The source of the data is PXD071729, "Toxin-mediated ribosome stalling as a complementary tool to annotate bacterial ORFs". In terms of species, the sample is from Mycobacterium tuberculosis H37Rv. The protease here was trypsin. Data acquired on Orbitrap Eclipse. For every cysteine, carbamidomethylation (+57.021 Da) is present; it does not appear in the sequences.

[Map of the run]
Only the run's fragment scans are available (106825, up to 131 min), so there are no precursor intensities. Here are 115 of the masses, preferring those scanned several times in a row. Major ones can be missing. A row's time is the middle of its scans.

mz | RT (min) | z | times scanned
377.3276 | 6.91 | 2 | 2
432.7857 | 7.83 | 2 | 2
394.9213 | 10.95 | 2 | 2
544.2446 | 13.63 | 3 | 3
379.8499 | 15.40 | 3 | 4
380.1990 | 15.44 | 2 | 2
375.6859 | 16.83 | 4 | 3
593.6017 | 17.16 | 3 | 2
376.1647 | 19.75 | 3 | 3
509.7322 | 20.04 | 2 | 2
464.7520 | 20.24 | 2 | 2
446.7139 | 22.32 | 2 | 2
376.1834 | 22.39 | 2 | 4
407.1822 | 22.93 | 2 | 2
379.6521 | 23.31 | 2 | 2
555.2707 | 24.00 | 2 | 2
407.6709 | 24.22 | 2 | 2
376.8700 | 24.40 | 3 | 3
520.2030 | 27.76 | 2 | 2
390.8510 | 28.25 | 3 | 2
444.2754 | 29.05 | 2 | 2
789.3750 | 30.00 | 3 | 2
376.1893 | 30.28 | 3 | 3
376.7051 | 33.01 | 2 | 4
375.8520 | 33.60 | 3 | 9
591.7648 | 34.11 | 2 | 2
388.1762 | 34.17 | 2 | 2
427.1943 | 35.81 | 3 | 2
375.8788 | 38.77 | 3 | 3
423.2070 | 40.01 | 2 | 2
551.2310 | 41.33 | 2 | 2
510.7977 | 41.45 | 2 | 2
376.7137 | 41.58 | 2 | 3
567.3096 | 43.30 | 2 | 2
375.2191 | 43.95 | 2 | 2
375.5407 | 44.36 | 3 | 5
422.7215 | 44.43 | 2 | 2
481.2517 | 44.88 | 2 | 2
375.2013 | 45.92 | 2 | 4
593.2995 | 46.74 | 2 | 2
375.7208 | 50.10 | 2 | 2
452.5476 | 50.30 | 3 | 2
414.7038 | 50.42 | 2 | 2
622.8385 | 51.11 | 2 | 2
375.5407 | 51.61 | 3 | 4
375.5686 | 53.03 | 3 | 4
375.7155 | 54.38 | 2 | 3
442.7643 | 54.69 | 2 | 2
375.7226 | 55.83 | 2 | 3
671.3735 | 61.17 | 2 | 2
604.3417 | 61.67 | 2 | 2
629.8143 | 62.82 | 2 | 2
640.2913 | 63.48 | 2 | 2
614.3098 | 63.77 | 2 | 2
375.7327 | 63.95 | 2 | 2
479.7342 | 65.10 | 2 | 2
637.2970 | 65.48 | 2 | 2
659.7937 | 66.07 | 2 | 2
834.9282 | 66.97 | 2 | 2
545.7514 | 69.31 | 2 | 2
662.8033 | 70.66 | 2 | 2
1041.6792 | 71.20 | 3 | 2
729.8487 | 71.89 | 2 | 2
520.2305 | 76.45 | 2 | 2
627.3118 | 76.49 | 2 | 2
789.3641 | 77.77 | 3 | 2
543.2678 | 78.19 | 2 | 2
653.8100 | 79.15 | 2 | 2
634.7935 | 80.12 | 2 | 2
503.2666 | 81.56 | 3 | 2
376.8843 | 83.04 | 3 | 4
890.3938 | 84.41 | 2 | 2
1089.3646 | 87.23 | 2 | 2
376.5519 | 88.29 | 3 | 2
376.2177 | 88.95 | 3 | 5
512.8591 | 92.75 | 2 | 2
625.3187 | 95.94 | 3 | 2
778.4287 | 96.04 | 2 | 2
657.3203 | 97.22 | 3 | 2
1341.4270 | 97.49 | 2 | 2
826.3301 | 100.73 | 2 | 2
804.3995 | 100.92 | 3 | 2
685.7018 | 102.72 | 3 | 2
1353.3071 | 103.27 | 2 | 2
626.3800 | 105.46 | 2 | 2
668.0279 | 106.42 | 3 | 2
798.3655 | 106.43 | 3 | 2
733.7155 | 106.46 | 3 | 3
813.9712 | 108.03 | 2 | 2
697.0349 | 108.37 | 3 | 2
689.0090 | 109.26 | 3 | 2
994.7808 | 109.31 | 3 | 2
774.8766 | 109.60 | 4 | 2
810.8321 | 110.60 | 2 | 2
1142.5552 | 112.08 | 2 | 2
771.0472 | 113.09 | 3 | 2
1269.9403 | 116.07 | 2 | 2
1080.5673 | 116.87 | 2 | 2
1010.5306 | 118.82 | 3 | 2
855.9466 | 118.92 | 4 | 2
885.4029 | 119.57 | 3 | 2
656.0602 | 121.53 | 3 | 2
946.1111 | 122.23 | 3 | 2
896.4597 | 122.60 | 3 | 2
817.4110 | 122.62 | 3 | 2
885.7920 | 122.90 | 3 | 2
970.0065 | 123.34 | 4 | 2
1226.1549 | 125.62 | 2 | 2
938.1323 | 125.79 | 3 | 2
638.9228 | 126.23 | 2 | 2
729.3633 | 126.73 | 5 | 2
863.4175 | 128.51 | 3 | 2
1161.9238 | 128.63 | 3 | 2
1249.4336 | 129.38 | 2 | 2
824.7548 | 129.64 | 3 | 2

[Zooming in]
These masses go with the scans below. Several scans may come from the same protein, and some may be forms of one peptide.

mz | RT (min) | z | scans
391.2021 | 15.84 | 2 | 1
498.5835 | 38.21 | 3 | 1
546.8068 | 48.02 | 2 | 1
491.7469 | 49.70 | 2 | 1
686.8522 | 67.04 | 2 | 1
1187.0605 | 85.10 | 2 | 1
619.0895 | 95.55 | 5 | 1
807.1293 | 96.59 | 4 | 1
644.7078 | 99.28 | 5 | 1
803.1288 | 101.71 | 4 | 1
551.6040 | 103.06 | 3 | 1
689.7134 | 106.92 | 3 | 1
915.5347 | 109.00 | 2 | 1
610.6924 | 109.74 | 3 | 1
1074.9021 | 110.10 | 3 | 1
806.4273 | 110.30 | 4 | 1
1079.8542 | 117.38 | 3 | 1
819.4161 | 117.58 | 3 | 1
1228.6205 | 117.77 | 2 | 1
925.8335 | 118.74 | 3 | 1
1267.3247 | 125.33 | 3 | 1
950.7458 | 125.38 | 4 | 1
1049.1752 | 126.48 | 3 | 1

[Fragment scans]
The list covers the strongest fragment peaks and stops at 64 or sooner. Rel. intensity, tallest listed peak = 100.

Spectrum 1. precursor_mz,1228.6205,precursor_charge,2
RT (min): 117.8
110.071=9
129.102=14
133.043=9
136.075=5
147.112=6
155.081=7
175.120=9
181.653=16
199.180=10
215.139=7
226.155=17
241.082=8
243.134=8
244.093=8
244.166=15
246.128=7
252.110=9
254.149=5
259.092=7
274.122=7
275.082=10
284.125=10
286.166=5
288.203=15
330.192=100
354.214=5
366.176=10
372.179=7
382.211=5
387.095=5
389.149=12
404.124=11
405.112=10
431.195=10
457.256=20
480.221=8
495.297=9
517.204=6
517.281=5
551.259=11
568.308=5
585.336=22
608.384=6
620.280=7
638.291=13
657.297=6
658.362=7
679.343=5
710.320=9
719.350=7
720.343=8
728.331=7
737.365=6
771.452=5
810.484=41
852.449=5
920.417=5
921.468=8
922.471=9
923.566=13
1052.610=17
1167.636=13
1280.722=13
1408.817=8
Call: LDHNASVLAPFADFDQVMAAVPK
Confidence: 90%
From: Uncharacterized FAD-linked oxidoreductase Rv2280 (Rv2280, P9WIT1)
Fragment annotation: imm. H 110.071; y1-H2O+ 129.102; y1+ 147.112; y2-H2O+ 226.155; y2+ 244.166; b3+ 366.176; b4+ 480.221; b5+ 551.259; b6-H2O+ 620.280; b6+ 638.291; b7-H2O+ 719.350; b7-NH3+ 720.343; b7+ 737.365; b9+ 921.468; b9+ M+1 922.471

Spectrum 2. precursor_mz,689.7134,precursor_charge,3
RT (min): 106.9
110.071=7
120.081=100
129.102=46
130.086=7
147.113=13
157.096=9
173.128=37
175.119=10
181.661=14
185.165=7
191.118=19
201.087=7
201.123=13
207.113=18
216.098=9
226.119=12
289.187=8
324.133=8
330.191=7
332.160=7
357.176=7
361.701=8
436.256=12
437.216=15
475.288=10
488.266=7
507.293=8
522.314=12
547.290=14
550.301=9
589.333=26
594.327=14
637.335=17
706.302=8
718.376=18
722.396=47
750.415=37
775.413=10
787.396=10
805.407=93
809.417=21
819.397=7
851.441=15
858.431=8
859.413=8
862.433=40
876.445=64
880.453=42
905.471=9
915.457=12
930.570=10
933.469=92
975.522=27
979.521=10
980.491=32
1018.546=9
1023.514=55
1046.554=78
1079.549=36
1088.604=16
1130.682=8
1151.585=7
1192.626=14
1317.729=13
Call: SLLDAHIPQLVASQSAFAAK
Confidence: 99%
From: ESAT-6-like protein EsxG (esxG, O53692)
Fragment annotation: imm. H 110.071; imm. F 120.081; y1-H2O+ 129.102; y1-NH3+ 130.086; y1+ 147.113; a2+ 173.128; b2+ 201.123; y3+ 289.187; int DAH 324.133; y7++ 361.701; y4+ 436.256; int LDAH 437.216; b9++ 488.266; y5+ 507.293; y6+ 594.327; b6+ 637.335; b7+ 750.415; y8+ 809.417; y9-H2O+ 862.433; y9+ 880.453; b9+ 975.522; y10+ 979.521; b10+ 1088.604; y13+ 1317.729

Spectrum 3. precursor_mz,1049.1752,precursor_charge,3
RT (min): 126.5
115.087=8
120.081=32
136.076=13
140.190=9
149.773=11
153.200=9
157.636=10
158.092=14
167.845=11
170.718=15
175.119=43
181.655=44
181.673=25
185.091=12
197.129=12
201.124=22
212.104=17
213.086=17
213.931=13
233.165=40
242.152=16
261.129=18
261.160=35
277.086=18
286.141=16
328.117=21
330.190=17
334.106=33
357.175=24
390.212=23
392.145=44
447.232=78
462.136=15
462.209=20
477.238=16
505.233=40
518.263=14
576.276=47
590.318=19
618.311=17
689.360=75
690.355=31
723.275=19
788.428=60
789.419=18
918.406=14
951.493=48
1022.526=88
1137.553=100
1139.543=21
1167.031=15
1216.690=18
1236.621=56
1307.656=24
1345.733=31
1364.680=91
Call: LFEDIQTVGEM(+15.99)LM(+15.99)ELGAVDAYVLEGGSAR
Confidence: 99%
From: Uncharacterized FAD-linked oxidoreductase Rv2280 (Rv2280, P9WIT1)
Fragment annotation: imm. F 120.081; imm. Y 136.076; y1-NH3+ 158.092; y1+ 175.119; int TV 201.124; a2+ 233.165; int IQ 242.152; int M(+15.99)L 261.129; b2+ 261.160; int EM(+15.99) 277.086; int VGE 286.141; int GEM(+15.99) 334.106; int DIQ 357.175; y4+ 390.212; int FED 392.145; y5+ 447.232; a4+ 477.238; b4+ 505.233; y6+ 576.276; a5+ 590.318; b5+ 618.311; y7+ 689.360; y8+ 788.428; y9+ 951.493; y10+ 1022.526; y11+ 1137.553; y12+ 1236.621; y13+ 1307.656; y14+ 1364.680

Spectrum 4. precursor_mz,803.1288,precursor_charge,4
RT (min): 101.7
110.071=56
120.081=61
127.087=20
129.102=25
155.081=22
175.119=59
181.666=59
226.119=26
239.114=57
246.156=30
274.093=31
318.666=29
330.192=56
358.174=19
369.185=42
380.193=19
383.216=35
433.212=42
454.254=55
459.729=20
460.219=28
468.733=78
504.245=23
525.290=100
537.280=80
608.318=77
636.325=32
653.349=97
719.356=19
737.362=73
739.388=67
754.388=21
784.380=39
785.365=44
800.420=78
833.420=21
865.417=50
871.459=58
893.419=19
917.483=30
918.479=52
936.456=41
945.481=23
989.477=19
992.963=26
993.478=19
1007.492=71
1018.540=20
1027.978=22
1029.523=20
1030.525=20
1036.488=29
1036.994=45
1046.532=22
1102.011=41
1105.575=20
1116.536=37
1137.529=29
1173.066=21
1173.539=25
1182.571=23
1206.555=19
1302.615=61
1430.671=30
Call: HTIGQAEQAAMSAQAFHQGESSAAFQAAHAR
Confidence: 99%
From: ESAT-6-like protein EsxG (esxG, O53692)
Fragment annotation: imm. H 110.071; imm. F 120.081; y1+ 175.119; b2+ 239.114; y2+ 246.156; y6-NH3++ 318.666; int SAQA 358.174; b7++ 369.185; y3+ 383.216; b8++ 433.212; y4+ 454.254; b9-H2O++ 459.729; b9-NH3++ 460.219; b9++ 468.733; b10++ 504.245; y5+ 525.290; b5+ 537.280; b6+ 608.318; y6-NH3+ 636.325; y6+ 653.349; b7-H2O+ 719.356; b7+ 737.362; y15++ 784.380; y7+ 800.420; b8+ 865.417; y8+ 871.459; y17++ 893.419; b9+ 936.456; b10-H2O+ 989.477; y19++ 992.963; b10+ 1007.492; y20-NH3++ 1027.978; y10+ 1029.523; y10+ M+1 1030.525; y20++ 1036.488; y20++ M+1 1036.994; y21++ 1102.011; y22++ 1137.529; y23++ 1173.066; y13+ 1302.615; y14+ 1430.671

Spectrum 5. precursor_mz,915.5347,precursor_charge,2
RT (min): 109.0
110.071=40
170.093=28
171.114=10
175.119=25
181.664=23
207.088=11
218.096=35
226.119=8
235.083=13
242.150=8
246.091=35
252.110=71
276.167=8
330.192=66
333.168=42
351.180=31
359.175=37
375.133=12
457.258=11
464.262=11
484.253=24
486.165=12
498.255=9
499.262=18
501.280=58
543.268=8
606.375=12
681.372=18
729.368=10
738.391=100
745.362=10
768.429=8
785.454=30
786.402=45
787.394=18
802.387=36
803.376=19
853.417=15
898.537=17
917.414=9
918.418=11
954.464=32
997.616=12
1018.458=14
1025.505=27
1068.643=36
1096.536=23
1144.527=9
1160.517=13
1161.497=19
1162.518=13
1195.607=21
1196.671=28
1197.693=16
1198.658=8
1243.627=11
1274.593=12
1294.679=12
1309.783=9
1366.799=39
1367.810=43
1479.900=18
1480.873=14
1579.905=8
Call: HNVLGLQAVLPTGEIIR
Confidence: 99%
From: Uncharacterized FAD-linked oxidoreductase Rv2280 (Rv2280, P9WIT1)
Fragment annotation: imm. H 110.071; y1+ 175.119; b2-NH3+ 235.083; b2+ 252.110; b3-H2O+ 333.168; b3+ 351.180; b4+ 464.262; int PTGEI 498.255; y7-NH3+ 768.429; y7+ 785.454; y8+ 898.537; y9+ 997.616; y10+ 1068.643; y12+ 1309.783; y13+ 1366.799; y13+ M+1 1367.810; y14+ 1479.900
Probable second peptide in the scan: NMITGAAQMDGAILVVAATDGPM(+15.99)PQTR (3+), giving b2+ 246.091; y2+ 276.167; b3+ 359.175; y4+ 501.280; y6+ 745.362; y7+ 802.387; y8+ 917.414; b9+ 918.418; y9+ 1018.458; b12+ 1161.497; b13+ 1274.593

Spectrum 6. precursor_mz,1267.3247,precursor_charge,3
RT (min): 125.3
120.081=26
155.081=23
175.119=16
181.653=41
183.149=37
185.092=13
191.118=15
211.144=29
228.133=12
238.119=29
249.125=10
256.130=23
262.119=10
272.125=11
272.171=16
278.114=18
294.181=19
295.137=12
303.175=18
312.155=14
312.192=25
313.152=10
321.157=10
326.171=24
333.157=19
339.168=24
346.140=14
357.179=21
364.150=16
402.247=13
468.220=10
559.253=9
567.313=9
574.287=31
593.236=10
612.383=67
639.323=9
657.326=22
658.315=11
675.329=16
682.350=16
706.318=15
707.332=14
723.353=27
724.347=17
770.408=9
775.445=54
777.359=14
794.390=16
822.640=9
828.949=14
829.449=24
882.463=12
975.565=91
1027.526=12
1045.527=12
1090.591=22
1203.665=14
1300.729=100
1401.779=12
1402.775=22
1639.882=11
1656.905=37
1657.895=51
Call: AFNYNLATSQPITFDTLFVPGTTPLDSIYPIVQR
Confidence: 90%
From: Esterase Rv3036c (TB22.2, I6YF08)
Fragment annotation: imm. F 120.081; int PG 155.081; y1+ 175.119; int PI-CO 183.149; a2+ 191.118; int PI 211.144; int NL 228.133; int PGT-H2O 238.119; int TF 249.125; int PGT 256.130; int FN 262.119; int NY 278.114; int PIT-H2O 294.181; y2+ 303.175; int PIT 312.192; int SQP 313.152; int PLD 326.171; b3+ 333.157; int TFD-H2O 346.140; int PGTT 357.179; int TFD 364.150; y3+ 402.247; int PGTTPL 567.313; int PITFD 574.287; b5-NH3+ 593.236; y5+ 612.383; b6-NH3+ 706.318; b6+ 723.353; y6+ 775.445; b7-NH3+ 777.359; b7+ 794.390; y15++ 828.949; y15++ M+1 829.449; y8+ 975.565; y9+ 1090.591; y10+ 1203.665; y11+ 1300.729; y12+ 1401.779; y15-NH3+ 1639.882; y15+ 1656.905; y15+ M+1 1657.895

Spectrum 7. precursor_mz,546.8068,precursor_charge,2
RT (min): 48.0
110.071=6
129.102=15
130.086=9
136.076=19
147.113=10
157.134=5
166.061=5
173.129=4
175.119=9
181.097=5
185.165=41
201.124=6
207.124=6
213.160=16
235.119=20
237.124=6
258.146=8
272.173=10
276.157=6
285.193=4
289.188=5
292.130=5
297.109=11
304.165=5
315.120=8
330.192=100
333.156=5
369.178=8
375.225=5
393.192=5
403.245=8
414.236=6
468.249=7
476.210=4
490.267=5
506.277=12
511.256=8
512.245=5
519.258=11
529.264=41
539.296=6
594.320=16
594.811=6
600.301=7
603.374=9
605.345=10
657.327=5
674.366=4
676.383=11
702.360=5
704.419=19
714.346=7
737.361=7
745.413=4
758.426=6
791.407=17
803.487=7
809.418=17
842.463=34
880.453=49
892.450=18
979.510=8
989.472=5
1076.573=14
Against scan 2, this peptide measures about 974.52 Da lighter. The peaks in common include that scan's y1+, y3+, y6+, y8+, y9+ and y10+.
Call: LVASQSAFAAK
Confidence: 99%
From: ESAT-6-like protein EsxG (esxG, O53692)
Fragment annotation: y1-H2O+ 129.102; y1-NH3+ 130.086; y1+ 147.113; a2+ 185.165; y2-NH3+ 201.124; b2+ 213.160; int VAS 258.146; y3+ 289.188; y10++ 490.267; y6+ 594.320; y8-H2O+ 791.407; y8+ 809.418; y9+ 880.453; y10+ 979.510

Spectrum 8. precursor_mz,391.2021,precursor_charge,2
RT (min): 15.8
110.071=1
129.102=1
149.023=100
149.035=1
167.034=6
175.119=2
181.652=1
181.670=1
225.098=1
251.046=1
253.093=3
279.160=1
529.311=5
Call: DHPSAVR
Confidence: 90%
From: Alpha/beta hydrolase (Rv1192, O05294)
Fragment annotation: imm. H 110.071; y1+ 175.119; a2+ 225.098; b2+ 253.093; y5+ 529.311

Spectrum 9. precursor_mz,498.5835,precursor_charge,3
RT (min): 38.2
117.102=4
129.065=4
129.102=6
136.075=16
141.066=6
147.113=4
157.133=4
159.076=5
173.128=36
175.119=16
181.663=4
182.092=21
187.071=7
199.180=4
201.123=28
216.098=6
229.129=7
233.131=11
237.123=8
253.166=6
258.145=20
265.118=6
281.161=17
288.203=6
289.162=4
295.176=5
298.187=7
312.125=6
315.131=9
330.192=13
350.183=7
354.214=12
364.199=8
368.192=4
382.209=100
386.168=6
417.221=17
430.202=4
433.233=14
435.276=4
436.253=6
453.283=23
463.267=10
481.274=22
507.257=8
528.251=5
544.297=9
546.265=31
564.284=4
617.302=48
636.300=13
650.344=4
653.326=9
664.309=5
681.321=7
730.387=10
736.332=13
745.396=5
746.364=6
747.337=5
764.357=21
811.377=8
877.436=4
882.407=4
Call: no confident match

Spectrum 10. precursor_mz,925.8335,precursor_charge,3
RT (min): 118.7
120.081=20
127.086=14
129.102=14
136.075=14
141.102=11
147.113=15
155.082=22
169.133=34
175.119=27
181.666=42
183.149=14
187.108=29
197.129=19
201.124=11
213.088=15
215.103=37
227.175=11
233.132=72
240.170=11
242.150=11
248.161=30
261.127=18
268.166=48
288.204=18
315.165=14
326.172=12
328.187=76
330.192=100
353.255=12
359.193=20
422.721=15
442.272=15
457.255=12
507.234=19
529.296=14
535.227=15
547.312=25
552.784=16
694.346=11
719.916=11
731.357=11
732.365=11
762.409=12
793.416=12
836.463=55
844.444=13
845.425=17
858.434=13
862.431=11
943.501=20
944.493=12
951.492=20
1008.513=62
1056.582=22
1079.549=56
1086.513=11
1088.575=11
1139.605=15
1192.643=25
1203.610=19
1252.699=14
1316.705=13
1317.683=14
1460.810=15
Call: M(+15.99)LPAGDGHPVLVLPGLLAGDGSTW(+3.99)ILR
Confidence: 35%
Other candidates: none of these (65%)
From: Alpha/beta hydrolase (Rv1192, O05294), if the peptide is right
Fragment annotation: y1+ 175.119; b2-CH4SO+ 197.129; a2+ 233.132; int LAG 242.150; b2+ 261.127; int LPG 268.166; y2+ 288.204; int PAGDGH 535.227; b11++ 552.784; y6-NH3+ 762.409; y7+ 836.463; y8+ 951.492; y9+ 1008.513; y10+ 1079.549; y11+ 1192.643; b12+ 1203.610; b13-CH4SO+ 1252.699; b13+ 1316.705

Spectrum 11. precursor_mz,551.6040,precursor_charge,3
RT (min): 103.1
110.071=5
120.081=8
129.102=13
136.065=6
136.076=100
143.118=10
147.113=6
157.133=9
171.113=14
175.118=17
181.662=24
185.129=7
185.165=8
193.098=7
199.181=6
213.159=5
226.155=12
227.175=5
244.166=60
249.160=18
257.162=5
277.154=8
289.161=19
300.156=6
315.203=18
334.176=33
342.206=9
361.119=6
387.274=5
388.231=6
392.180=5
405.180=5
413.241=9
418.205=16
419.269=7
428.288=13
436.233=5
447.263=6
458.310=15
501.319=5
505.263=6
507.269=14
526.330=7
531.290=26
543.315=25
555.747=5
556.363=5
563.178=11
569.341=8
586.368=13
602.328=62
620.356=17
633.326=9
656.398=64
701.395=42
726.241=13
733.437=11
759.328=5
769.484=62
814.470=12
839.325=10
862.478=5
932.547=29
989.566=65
Call: DSCEAYLLVALENR
Confidence: 99%
From: Uncharacterized FAD-linked oxidoreductase Rv2280 (Rv2280, P9WIT1)
Fragment annotation: imm. Y 136.076; y1+ 175.118; y2+ 289.161; int CEA 361.119; int VALE 413.241; y3+ 418.205; y4+ 531.290; b5+ 563.178; y5+ 602.328; y6+ 701.395; b6+ 726.241; b7+ 839.325
Probable second peptide in the scan: LGYLLDLAPK (2+), giving y1+ 147.113; b2+ 171.113; y2+ 244.166; y3+ 315.203; b3+ 334.176; y4+ 428.288; b4+ 447.263; y5+ 543.315; y6+ 656.398; y7+ 769.484; y8+ 932.547; y9+ 989.566

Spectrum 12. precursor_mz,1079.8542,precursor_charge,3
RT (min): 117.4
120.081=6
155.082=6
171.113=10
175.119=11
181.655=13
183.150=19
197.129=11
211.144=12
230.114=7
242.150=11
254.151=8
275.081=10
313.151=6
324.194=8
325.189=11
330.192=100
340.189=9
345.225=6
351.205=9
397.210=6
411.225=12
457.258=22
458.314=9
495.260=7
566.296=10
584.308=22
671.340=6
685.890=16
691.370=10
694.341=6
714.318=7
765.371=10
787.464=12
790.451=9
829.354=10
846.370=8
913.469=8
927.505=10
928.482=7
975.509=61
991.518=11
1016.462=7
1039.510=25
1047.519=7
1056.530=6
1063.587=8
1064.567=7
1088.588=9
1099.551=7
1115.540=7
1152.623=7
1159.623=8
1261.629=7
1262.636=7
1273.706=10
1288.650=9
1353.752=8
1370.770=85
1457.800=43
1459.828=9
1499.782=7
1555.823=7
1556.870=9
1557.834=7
Call: GLAAAADGAAVGCGHAGDGNVHM(+15.99)AIACKDPEKK picked at isotope +2
Confidence: 55%
Other candidates: none of these (45%)
From: Uncharacterized FAD-linked oxidoreductase Rv2280 (Rv2280, P9WIT1), if the peptide is right
Fragment annotation: b2+ 171.113; b3+ 242.150; y8+ 975.509; y19++ 1047.519; y9+ 1088.588; y10+ 1159.623; y11-H2O+ 1288.650

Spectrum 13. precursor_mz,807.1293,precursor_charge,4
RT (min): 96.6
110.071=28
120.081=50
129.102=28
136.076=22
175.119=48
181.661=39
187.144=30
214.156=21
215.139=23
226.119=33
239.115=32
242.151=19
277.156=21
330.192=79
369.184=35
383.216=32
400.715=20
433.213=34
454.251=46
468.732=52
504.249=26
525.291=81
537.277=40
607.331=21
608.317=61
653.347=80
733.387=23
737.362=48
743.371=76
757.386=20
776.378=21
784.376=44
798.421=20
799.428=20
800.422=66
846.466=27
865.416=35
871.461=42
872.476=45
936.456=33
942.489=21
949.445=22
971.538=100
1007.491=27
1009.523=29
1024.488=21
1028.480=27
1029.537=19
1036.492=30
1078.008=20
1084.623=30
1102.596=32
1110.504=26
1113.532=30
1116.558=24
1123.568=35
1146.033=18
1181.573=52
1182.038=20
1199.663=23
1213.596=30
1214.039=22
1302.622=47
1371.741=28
Relative to scan 4, this peptide measures about 16.00 Da heavier. Shared peaks include scan 4's y5+, y6+, y7+, y8+, y10+, y13+, y15++ and y20++.
Call: HTIGQAEQAAM(+15.99)SAQAFHQGESSAAFQAAHAR
Confidence: 99%
From: ESAT-6-like protein EsxG (esxG, O53692)
Fragment annotation: imm. H 110.071; imm. F 120.081; y1+ 175.119; int TI-CO 187.144; int TI 215.139; b2+ 239.115; b7++ 369.184; y3+ 383.216; y7++ 400.715; b8++ 433.213; y4+ 454.251; b9++ 468.732; b10++ 504.249; y5+ 525.291; b5+ 537.277; b6+ 608.317; y6+ 653.347; b7+ 737.362; y15++ 784.376; y7+ 800.422; b8+ 865.416; y8+ 871.461; b9+ 936.456; y9+ 942.489; b10+ 1007.491; y10+ 1029.537; y20++ 1036.492; y11+ 1116.558; y13+ 1302.622

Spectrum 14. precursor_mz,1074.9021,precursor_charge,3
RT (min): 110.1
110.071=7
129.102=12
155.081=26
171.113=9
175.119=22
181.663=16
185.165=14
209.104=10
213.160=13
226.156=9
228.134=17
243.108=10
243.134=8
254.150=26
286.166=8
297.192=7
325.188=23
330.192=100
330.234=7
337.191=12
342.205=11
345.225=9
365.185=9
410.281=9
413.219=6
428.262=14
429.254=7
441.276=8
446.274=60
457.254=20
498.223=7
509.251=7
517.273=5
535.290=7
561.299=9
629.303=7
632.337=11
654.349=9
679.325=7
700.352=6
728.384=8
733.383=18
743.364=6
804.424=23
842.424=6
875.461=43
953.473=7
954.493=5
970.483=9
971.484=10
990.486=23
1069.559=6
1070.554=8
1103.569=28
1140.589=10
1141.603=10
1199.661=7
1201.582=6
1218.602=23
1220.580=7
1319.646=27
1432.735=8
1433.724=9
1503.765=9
Call: VLEVDTANQVAVVQPGVALTDLDAATADTGLR
Confidence: 99%
From: Uncharacterized FAD-linked oxidoreductase Rv2280 (Rv2280, P9WIT1)
Fragment annotation: int PG 155.081; int VA 171.113; y1+ 175.119; a2+ 185.165; b2+ 213.160; int QV 228.134; int NQ 243.108; int LE 243.134; int PGV 254.150; int VQP 325.188; b3+ 342.205; y3+ 345.225; y4-H2O+ 428.262; b4+ 441.276; y4+ 446.274; y5+ 561.299; y6+ 632.337; b7+ 728.384; y7+ 733.383; y8+ 804.424; b8+ 842.424; y9+ 875.461; b9+ 970.483; b9+ M+1 971.484; y10+ 990.486; b10+ 1069.559; b10+ M+1 1070.554; y11+ 1103.569; b11+ 1140.589; y12-NH3+ 1201.582; y12+ 1218.602; y13+ 1319.646; y14+ 1432.735; y15+ 1503.765

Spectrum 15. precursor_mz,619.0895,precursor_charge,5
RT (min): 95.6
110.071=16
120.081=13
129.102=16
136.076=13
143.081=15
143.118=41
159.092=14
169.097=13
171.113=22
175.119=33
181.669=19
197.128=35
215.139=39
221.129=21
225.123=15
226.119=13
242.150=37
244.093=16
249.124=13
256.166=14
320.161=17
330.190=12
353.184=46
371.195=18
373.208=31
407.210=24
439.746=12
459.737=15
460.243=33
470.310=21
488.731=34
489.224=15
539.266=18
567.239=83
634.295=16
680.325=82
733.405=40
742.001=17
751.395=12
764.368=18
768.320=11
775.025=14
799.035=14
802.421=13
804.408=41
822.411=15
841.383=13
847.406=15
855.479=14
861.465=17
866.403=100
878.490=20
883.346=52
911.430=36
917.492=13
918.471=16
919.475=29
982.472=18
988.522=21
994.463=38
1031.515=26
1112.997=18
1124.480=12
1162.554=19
Call: GLAAAADGAAVGCGHAGDGNVHMAIACKDPEK
Confidence: 90%
From: Uncharacterized FAD-linked oxidoreductase Rv2280 (Rv2280, P9WIT1)
Fragment annotation: imm. H 110.071; y1-H2O+ 129.102; a2+ 143.118; b2+ 171.113; b3+ 242.150; int ADG 244.093; int LAA 256.166; y3+ 373.208; b9-H2O+ 680.325; y21+++ 742.001; y22+++ 775.025; y25+++ 841.383; y7+ 847.406; y9+ 1031.515; y10+ 1162.554
Probable second peptide in the scan: ELQWLCTMR (2+), giving y1+ 175.119; b3+ 371.195; y3+ 407.210; y4+ 567.239; y6+ 866.403; y7+ 994.463

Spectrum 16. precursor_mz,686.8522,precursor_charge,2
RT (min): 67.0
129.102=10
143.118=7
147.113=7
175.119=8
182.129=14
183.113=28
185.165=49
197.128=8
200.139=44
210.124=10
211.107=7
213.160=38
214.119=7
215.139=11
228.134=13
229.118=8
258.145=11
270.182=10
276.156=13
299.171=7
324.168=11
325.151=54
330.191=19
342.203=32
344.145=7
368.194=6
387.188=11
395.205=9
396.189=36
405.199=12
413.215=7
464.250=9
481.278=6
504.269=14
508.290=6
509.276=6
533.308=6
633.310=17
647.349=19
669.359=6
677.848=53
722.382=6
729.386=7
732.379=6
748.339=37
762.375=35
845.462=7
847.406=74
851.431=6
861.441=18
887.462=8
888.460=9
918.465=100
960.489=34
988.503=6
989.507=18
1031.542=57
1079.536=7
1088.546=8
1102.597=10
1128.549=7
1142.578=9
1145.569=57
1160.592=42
Call: QVNAIVDEVEEK
Confidence: 99%
From: Ribosomal silencing factor RsfS (rsfS, O86327)
Fragment annotation: y1-H2O+ 129.102; y1+ 147.113; a2+ 200.139; b2-H2O+ 210.124; b2-NH3+ 211.107; int VN 214.119; b2+ 228.134; int EV 229.118; y2-H2O+ 258.145; y2+ 276.156; int NAI 299.171; b3-H2O+ 324.168; b3-NH3+ 325.151; int VDE 344.145; y3-H2O+ 387.188; b4-H2O+ 395.205; b4-NH3+ 396.189; y3+ 405.199; b4+ 413.215; y4+ 504.269; b5-H2O+ 508.290; b5-NH3+ 509.276; y5+ 633.310; precursor-H2O++ 677.848; b7-H2O+ 722.382; y6+ 748.339; y7+ 847.406; b8-H2O+ 851.431; y8+ 960.489; b10-H2O+ 1079.536; y10-NH3+ 1128.549; y10+ 1145.569
Probable second peptide in the scan: LVEIGVDNATVSR (2+), giving y1+ 175.119; b2+ 213.160; b3+ 342.203; y5+ 533.308; y6+ 647.349; y7+ 762.375; y8+ 861.441; y9+ 918.465; y11+ 1160.592

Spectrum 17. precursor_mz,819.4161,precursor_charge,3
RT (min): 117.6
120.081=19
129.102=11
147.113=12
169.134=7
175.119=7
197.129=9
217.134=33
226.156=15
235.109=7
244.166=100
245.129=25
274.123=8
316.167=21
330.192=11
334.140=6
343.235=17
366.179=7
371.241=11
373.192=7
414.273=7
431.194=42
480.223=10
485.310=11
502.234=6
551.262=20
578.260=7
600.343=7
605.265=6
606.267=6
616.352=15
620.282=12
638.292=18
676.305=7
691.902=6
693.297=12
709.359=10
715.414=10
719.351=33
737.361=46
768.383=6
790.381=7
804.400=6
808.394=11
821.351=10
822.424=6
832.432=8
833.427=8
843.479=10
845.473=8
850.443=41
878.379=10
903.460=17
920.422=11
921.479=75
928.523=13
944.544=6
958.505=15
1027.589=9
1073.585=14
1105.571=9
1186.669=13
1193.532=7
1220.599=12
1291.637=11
The same neutral mass as scan 1, in a different charge state and at about the same time. The peaks in common include that scan's b3+, b4+, b5+, b6+, b7+, b9+, y1+ and y2+.
Call: LDHNASVLAPFADFDQVMAAVPK
Confidence: 99%
From: Uncharacterized FAD-linked oxidoreductase Rv2280 (Rv2280, P9WIT1)
Fragment annotation: imm. F 120.081; y1-H2O+ 129.102; y1+ 147.113; int VP-CO 169.134; int VP 197.129; int PF-CO 217.134; y2-H2O+ 226.156; y2+ 244.166; int PF 245.129; int MAA 274.123; int APF 316.167; int FAD 334.140; y3+ 343.235; b3+ 366.179; int VMAA 373.192; y4+ 414.273; int PFAD 431.194; b4+ 480.223; y5+ 485.310; b5+ 551.262; int PFADF 578.260; y6+ 616.352; b6-H2O+ 620.282; b6+ 638.292; y7+ 715.414; b7-H2O+ 719.351; b7+ 737.361; y14++ 768.383; b8-H2O+ 832.432; b8-NH3+ 833.427; y8+ 843.479; b8+ 850.443; b9-H2O+ 903.460; b9+ 921.479; y9+ 958.505; y10+ 1105.571; y11+ 1220.599; y12+ 1291.637

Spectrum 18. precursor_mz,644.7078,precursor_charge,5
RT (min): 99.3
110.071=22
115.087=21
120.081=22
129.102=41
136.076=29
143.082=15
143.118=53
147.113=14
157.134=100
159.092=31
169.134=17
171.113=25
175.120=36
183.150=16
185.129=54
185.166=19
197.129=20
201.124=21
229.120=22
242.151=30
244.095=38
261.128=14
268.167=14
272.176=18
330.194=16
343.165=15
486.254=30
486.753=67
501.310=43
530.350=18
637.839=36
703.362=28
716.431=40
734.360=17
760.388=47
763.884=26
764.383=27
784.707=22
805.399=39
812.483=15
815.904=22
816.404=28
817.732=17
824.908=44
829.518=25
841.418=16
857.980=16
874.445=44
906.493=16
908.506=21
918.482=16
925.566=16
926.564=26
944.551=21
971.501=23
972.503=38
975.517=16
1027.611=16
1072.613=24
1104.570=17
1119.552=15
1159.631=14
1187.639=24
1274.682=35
Against scan 15, this peptide measures about 128.09 Da heavier. The peaks in common include scan 15's b2+ and b3+. Shifted by that mass, divided by the ion's charge: that scan's y3+ to 501.310 (y4+ here), y7+ to 975.517 (y8+ here), y9+ to 1159.631 (y10+ here), y21+++ to 784.707 (y22+++ here), y22+++ to 817.732 (y23+++ here).
Call: GLAAAADGAAVGCGHAGDGNVHMAIACKDPEKK
Confidence: 90%
From: Uncharacterized FAD-linked oxidoreductase Rv2280 (Rv2280, P9WIT1)
Fragment annotation: imm. H 110.071; y1-H2O+ 129.102; a2+ 143.118; y1+ 147.113; b2+ 171.113; b3+ 242.151; y4+ 501.310; y13++ 763.884; y13++ M+1 764.383; y22+++ 784.707; y23+++ 817.732; y24+++ 841.418; y8+ 975.517; y10+ 1159.631

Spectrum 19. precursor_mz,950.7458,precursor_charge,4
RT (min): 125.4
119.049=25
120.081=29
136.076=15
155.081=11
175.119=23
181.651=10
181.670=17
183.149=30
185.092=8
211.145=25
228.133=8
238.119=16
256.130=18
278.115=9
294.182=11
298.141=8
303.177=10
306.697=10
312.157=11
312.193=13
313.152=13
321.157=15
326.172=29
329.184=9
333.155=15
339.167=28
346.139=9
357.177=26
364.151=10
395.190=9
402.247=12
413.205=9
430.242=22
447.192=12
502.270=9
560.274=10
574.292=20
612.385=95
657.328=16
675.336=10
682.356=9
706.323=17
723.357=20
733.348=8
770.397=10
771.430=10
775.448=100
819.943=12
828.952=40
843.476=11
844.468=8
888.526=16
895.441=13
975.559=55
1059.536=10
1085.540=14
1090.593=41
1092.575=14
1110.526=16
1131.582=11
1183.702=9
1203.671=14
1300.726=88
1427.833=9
Same neutral mass as scan 6, at another charge and at about the same time. The peaks in common include that scan's y3+, y5+, y6+, y8+, y9+, y10+, y11+ and y15++.
Call: AFNYNLATSQPITFDTLFVPGTTPLDSIYPIVQR
Confidence: 90%
From: Esterase Rv3036c (TB22.2, I6YF08)
Fragment annotation: imm. F 120.081; imm. Y 136.076; int PG 155.081; y1+ 175.119; int PI-CO 183.149; int PI 211.145; int NL 228.133; int PGT-H2O 238.119; int PGT 256.130; int NY 278.115; int PIT-H2O 294.182; y2+ 303.177; y5++ 306.697; int PIT 312.193; int SQP 313.152; int PLD 326.172; b3+ 333.155; int TFD-H2O 346.139; int PGTT 357.177; int TFD 364.151; y3+ 402.247; int PLDS 413.205; int PITFD 574.292; y5+ 612.385; int PITFDT 675.336; b6-NH3+ 706.323; b6+ 723.357; y14-H2O++ 771.430; y6+ 775.448; y15-H2O++ 819.943; y15++ 828.952; y7+ 888.526; b8+ 895.441; y8+ 975.559; y9+ 1090.593; b10+ 1110.526; y10+ 1203.671; y11+ 1300.726

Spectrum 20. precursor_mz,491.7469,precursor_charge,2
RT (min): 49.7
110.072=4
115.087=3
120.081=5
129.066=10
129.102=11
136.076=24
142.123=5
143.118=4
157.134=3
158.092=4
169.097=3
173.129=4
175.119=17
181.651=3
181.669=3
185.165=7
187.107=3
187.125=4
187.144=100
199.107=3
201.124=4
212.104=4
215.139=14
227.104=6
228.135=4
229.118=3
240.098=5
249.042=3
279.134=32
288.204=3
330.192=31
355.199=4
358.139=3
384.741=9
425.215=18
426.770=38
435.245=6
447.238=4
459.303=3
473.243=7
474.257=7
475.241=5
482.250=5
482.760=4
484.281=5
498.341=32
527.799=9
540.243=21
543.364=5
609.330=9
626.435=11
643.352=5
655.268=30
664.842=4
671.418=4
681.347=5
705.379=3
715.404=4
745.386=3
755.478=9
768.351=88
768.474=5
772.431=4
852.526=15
Call: TIIDDYSR
Confidence: 99%
From: Probable succinate dehydrogenase (Hydrophobic membrane anchor subunit) SdhD (Succinic dehydrogenase) (Fumarate reductase) (Fumarate dehydrogenase) (Fumaric hydrogenase) (sdhD, O53369)
Fragment annotation: imm. Y 136.076; y1-NH3+ 158.092; y1+ 175.119; a2+ 187.144; int ID-CO 201.124; b2+ 215.139; int ID 229.118; y3+ 425.215; y4+ 540.243; y5+ 655.268; y6+ 768.351
Probable second peptide in the scan: EQYSDPEKPILR (3+), giving y2+ 288.204; y4+ 498.341; y5+ 626.435; y6+ 755.478; y7+ 852.526

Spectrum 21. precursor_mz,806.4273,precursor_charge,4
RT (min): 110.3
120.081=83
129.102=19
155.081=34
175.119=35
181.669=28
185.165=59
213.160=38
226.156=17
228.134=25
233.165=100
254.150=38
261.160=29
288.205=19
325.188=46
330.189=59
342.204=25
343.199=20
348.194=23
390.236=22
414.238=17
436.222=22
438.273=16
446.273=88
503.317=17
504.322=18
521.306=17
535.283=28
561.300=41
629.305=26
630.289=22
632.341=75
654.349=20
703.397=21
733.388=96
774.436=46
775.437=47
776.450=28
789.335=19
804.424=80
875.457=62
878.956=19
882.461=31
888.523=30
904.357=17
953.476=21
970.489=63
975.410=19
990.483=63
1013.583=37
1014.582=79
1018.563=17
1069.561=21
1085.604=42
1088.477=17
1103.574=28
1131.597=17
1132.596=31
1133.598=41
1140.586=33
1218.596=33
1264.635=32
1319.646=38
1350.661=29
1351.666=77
The same neutral mass as scan 14, at another charge and at about the same time. Recurring here: scan 14's y6+, y7+, y8+, y9+, y10+, y11+, y12+ and y13+.
Call: VLEVDTANQVAVVQPGVALTDLDAATADTGLR
Confidence: 99%
From: Uncharacterized FAD-linked oxidoreductase Rv2280 (Rv2280, P9WIT1)
Fragment annotation: y1+ 175.119; a2+ 185.165; b2+ 213.160; int GVA 228.134; int PGV 254.150; y2+ 288.205; int VQP 325.188; b3+ 342.204; int PGVAL 438.273; y4+ 446.273; y5+ 561.300; y6+ 632.341; y7+ 733.388; y8+ 804.424; y9+ 875.457; y18++ 878.956; b9-NH3+ 953.476; b9+ 970.489; y10+ 990.483; b10+ 1069.561; y11+ 1103.574; b11+ 1140.586; y12+ 1218.596; y13+ 1319.646
Probable second peptide in the scan: FLSMDEIAAEIGVSK (2+), giving b2+ 261.160; b3+ 348.194; y4+ 390.236; y5+ 503.317; y7+ 703.397; y8+ 774.436; y11+ 1131.597

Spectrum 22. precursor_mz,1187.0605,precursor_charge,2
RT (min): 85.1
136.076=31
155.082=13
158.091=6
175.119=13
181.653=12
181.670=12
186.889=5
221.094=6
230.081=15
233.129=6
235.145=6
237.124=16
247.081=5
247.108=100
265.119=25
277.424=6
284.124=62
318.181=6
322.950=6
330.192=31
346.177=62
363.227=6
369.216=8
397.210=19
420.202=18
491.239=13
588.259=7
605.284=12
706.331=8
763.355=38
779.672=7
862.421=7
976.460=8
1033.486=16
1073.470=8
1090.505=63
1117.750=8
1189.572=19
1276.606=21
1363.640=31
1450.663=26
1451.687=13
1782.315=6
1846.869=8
Call: YTVYPGELSSSVGGNVGTNAGGMR
Confidence: 99%
From: Uncharacterized FAD-linked oxidoreductase Rv2280 (Rv2280, P9WIT1)
Fragment annotation: imm. Y 136.076; int PG 155.082; y1-NH3+ 158.091; y1+ 175.119; a2+ 237.124; b2-H2O+ 247.108; b2+ 265.119; int PGE 284.124; b3-H2O+ 346.177; int PGEL 397.210; y4+ 420.202; y5+ 491.239; y6-NH3+ 588.259; y6+ 605.284; y7+ 706.331; y8+ 763.355; y9+ 862.421; y10+ 976.460; y11+ 1033.486; y12-NH3+ 1073.470; y12+ 1090.505; y13+ 1189.572; y14+ 1276.606; y15+ 1363.640; y16+ 1450.663; y20+ 1846.869

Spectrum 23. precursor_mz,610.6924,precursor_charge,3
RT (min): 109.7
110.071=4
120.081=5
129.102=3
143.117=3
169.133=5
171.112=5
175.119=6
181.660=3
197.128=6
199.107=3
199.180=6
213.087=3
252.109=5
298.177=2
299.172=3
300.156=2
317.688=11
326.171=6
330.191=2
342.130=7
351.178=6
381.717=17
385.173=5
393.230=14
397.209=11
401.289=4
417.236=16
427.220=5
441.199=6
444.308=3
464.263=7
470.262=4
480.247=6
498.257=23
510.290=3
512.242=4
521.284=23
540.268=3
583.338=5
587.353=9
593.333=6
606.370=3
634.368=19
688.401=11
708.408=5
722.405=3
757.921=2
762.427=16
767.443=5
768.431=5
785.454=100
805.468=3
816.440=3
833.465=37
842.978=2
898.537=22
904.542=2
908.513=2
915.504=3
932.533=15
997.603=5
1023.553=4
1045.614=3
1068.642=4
The same neutral mass as scan 5, at another charge. Recurring here: that scan's b2+, b3+, b4+, y1+, y7+, y8+, y9+ and y10+.
Call: HNVLGLQAVLPTGEIIR
Confidence: 99%
From: Uncharacterized FAD-linked oxidoreductase Rv2280 (Rv2280, P9WIT1)
Fragment annotation: imm. H 110.071; int LG-CO 143.117; int LG 171.112; y1+ 175.119; int PT 199.107; b2+ 252.109; int GLQ 299.172; int GEI 300.156; b6++ 317.688; b3+ 351.178; b7++ 381.717; int PTGE 385.173; y7++ 393.230; y3+ 401.289; b8++ 417.236; b4+ 464.263; int PTGEI 498.257; b5+ 521.284; y5+ 587.353; a6+ 606.370; b6+ 634.368; y6+ 688.401; b7+ 762.427; y7-H2O+ 767.443; y7-NH3+ 768.431; y7+ 785.454; a8+ 805.468; b8-NH3+ 816.440; b8+ 833.465; y8+ 898.537; a9+ 904.542; b9-NH3+ 915.504; b9+ 932.533; y9+ 997.603; b10+ 1045.614; y10+ 1068.642

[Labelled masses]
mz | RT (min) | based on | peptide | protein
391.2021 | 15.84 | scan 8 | DHPSAVR | Alpha/beta hydrolase (O05294)
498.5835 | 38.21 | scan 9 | not assigned | -
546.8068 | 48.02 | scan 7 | LVASQSAFAAK | esxG
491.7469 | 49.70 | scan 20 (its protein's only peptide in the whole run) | TIIDDYSR | sdhD (rests on one peptide)
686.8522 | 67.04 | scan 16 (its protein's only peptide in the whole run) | QVNAIVDEVEEK | rsfS (rests on one peptide)
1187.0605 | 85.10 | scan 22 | YTVYPGELSSSVGGNVGTNAGGMR | Rv2280
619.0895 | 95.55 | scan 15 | GLAAAADGAAVGCGHAGDGNVHMAIACKDPEK | Rv2280
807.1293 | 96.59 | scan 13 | HTIGQAEQAAM(+15.99)SAQAFHQGESSAAFQAAHAR | esxG
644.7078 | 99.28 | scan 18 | GLAAAADGAAVGCGHAGDGNVHMAIACKDPEKK | Rv2280
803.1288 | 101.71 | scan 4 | HTIGQAEQAAMSAQAFHQGESSAAFQAAHAR | esxG
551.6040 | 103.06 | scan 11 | DSCEAYLLVALENR | Rv2280
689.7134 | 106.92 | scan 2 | SLLDAHIPQLVASQSAFAAK | esxG
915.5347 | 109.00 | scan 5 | HNVLGLQAVLPTGEIIR | Rv2280
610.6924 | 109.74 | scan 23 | HNVLGLQAVLPTGEIIR | Rv2280
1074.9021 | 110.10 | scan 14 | VLEVDTANQVAVVQPGVALTDLDAATADTGLR | Rv2280
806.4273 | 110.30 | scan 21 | VLEVDTANQVAVVQPGVALTDLDAATADTGLR | Rv2280
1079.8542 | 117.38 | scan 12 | GLAAAADGAAVGCGHAGDGNVHM(+15.99)AIACKDPEKK picked at isotope +2 (uncertain) | Rv2280, if the peptide is right
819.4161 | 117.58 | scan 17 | LDHNASVLAPFADFDQVMAAVPK | Rv2280
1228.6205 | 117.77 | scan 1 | LDHNASVLAPFADFDQVMAAVPK | Rv2280
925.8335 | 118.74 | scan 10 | M(+15.99)LPAGDGHPVLVLPGLLAGDGSTW(+3.99)ILR (only a guess) | Alpha/beta hydrolase (O05294), if the peptide is right
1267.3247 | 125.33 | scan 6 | AFNYNLATSQPITFDTLFVPGTTPLDSIYPIVQR | TB22.2
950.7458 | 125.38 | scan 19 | AFNYNLATSQPITFDTLFVPGTTPLDSIYPIVQR | TB22.2
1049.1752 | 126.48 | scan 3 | LFEDIQTVGEM(+15.99)LM(+15.99)ELGAVDAYVLEGGSAR | Rv2280

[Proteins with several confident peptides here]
- Scans 1, 3, 5, 11, 14, 15, 17, 18, 21, 22 and 23: 8 peptides of Uncharacterized FAD-linked oxidoreductase Rv2280 (Rv2280, P9WIT1). These scans cover residues 96-151, 160-176, 215-237, 275-288, 293-321 and 361-393 of its 459 residues. Scan 12 may belong here too.
- Scans 2, 4, 7 and 13: 3 peptides of ESAT-6-like protein EsxG (esxG, O53692). These scans cover residues 2-21 and 27-57 of its 97 residues.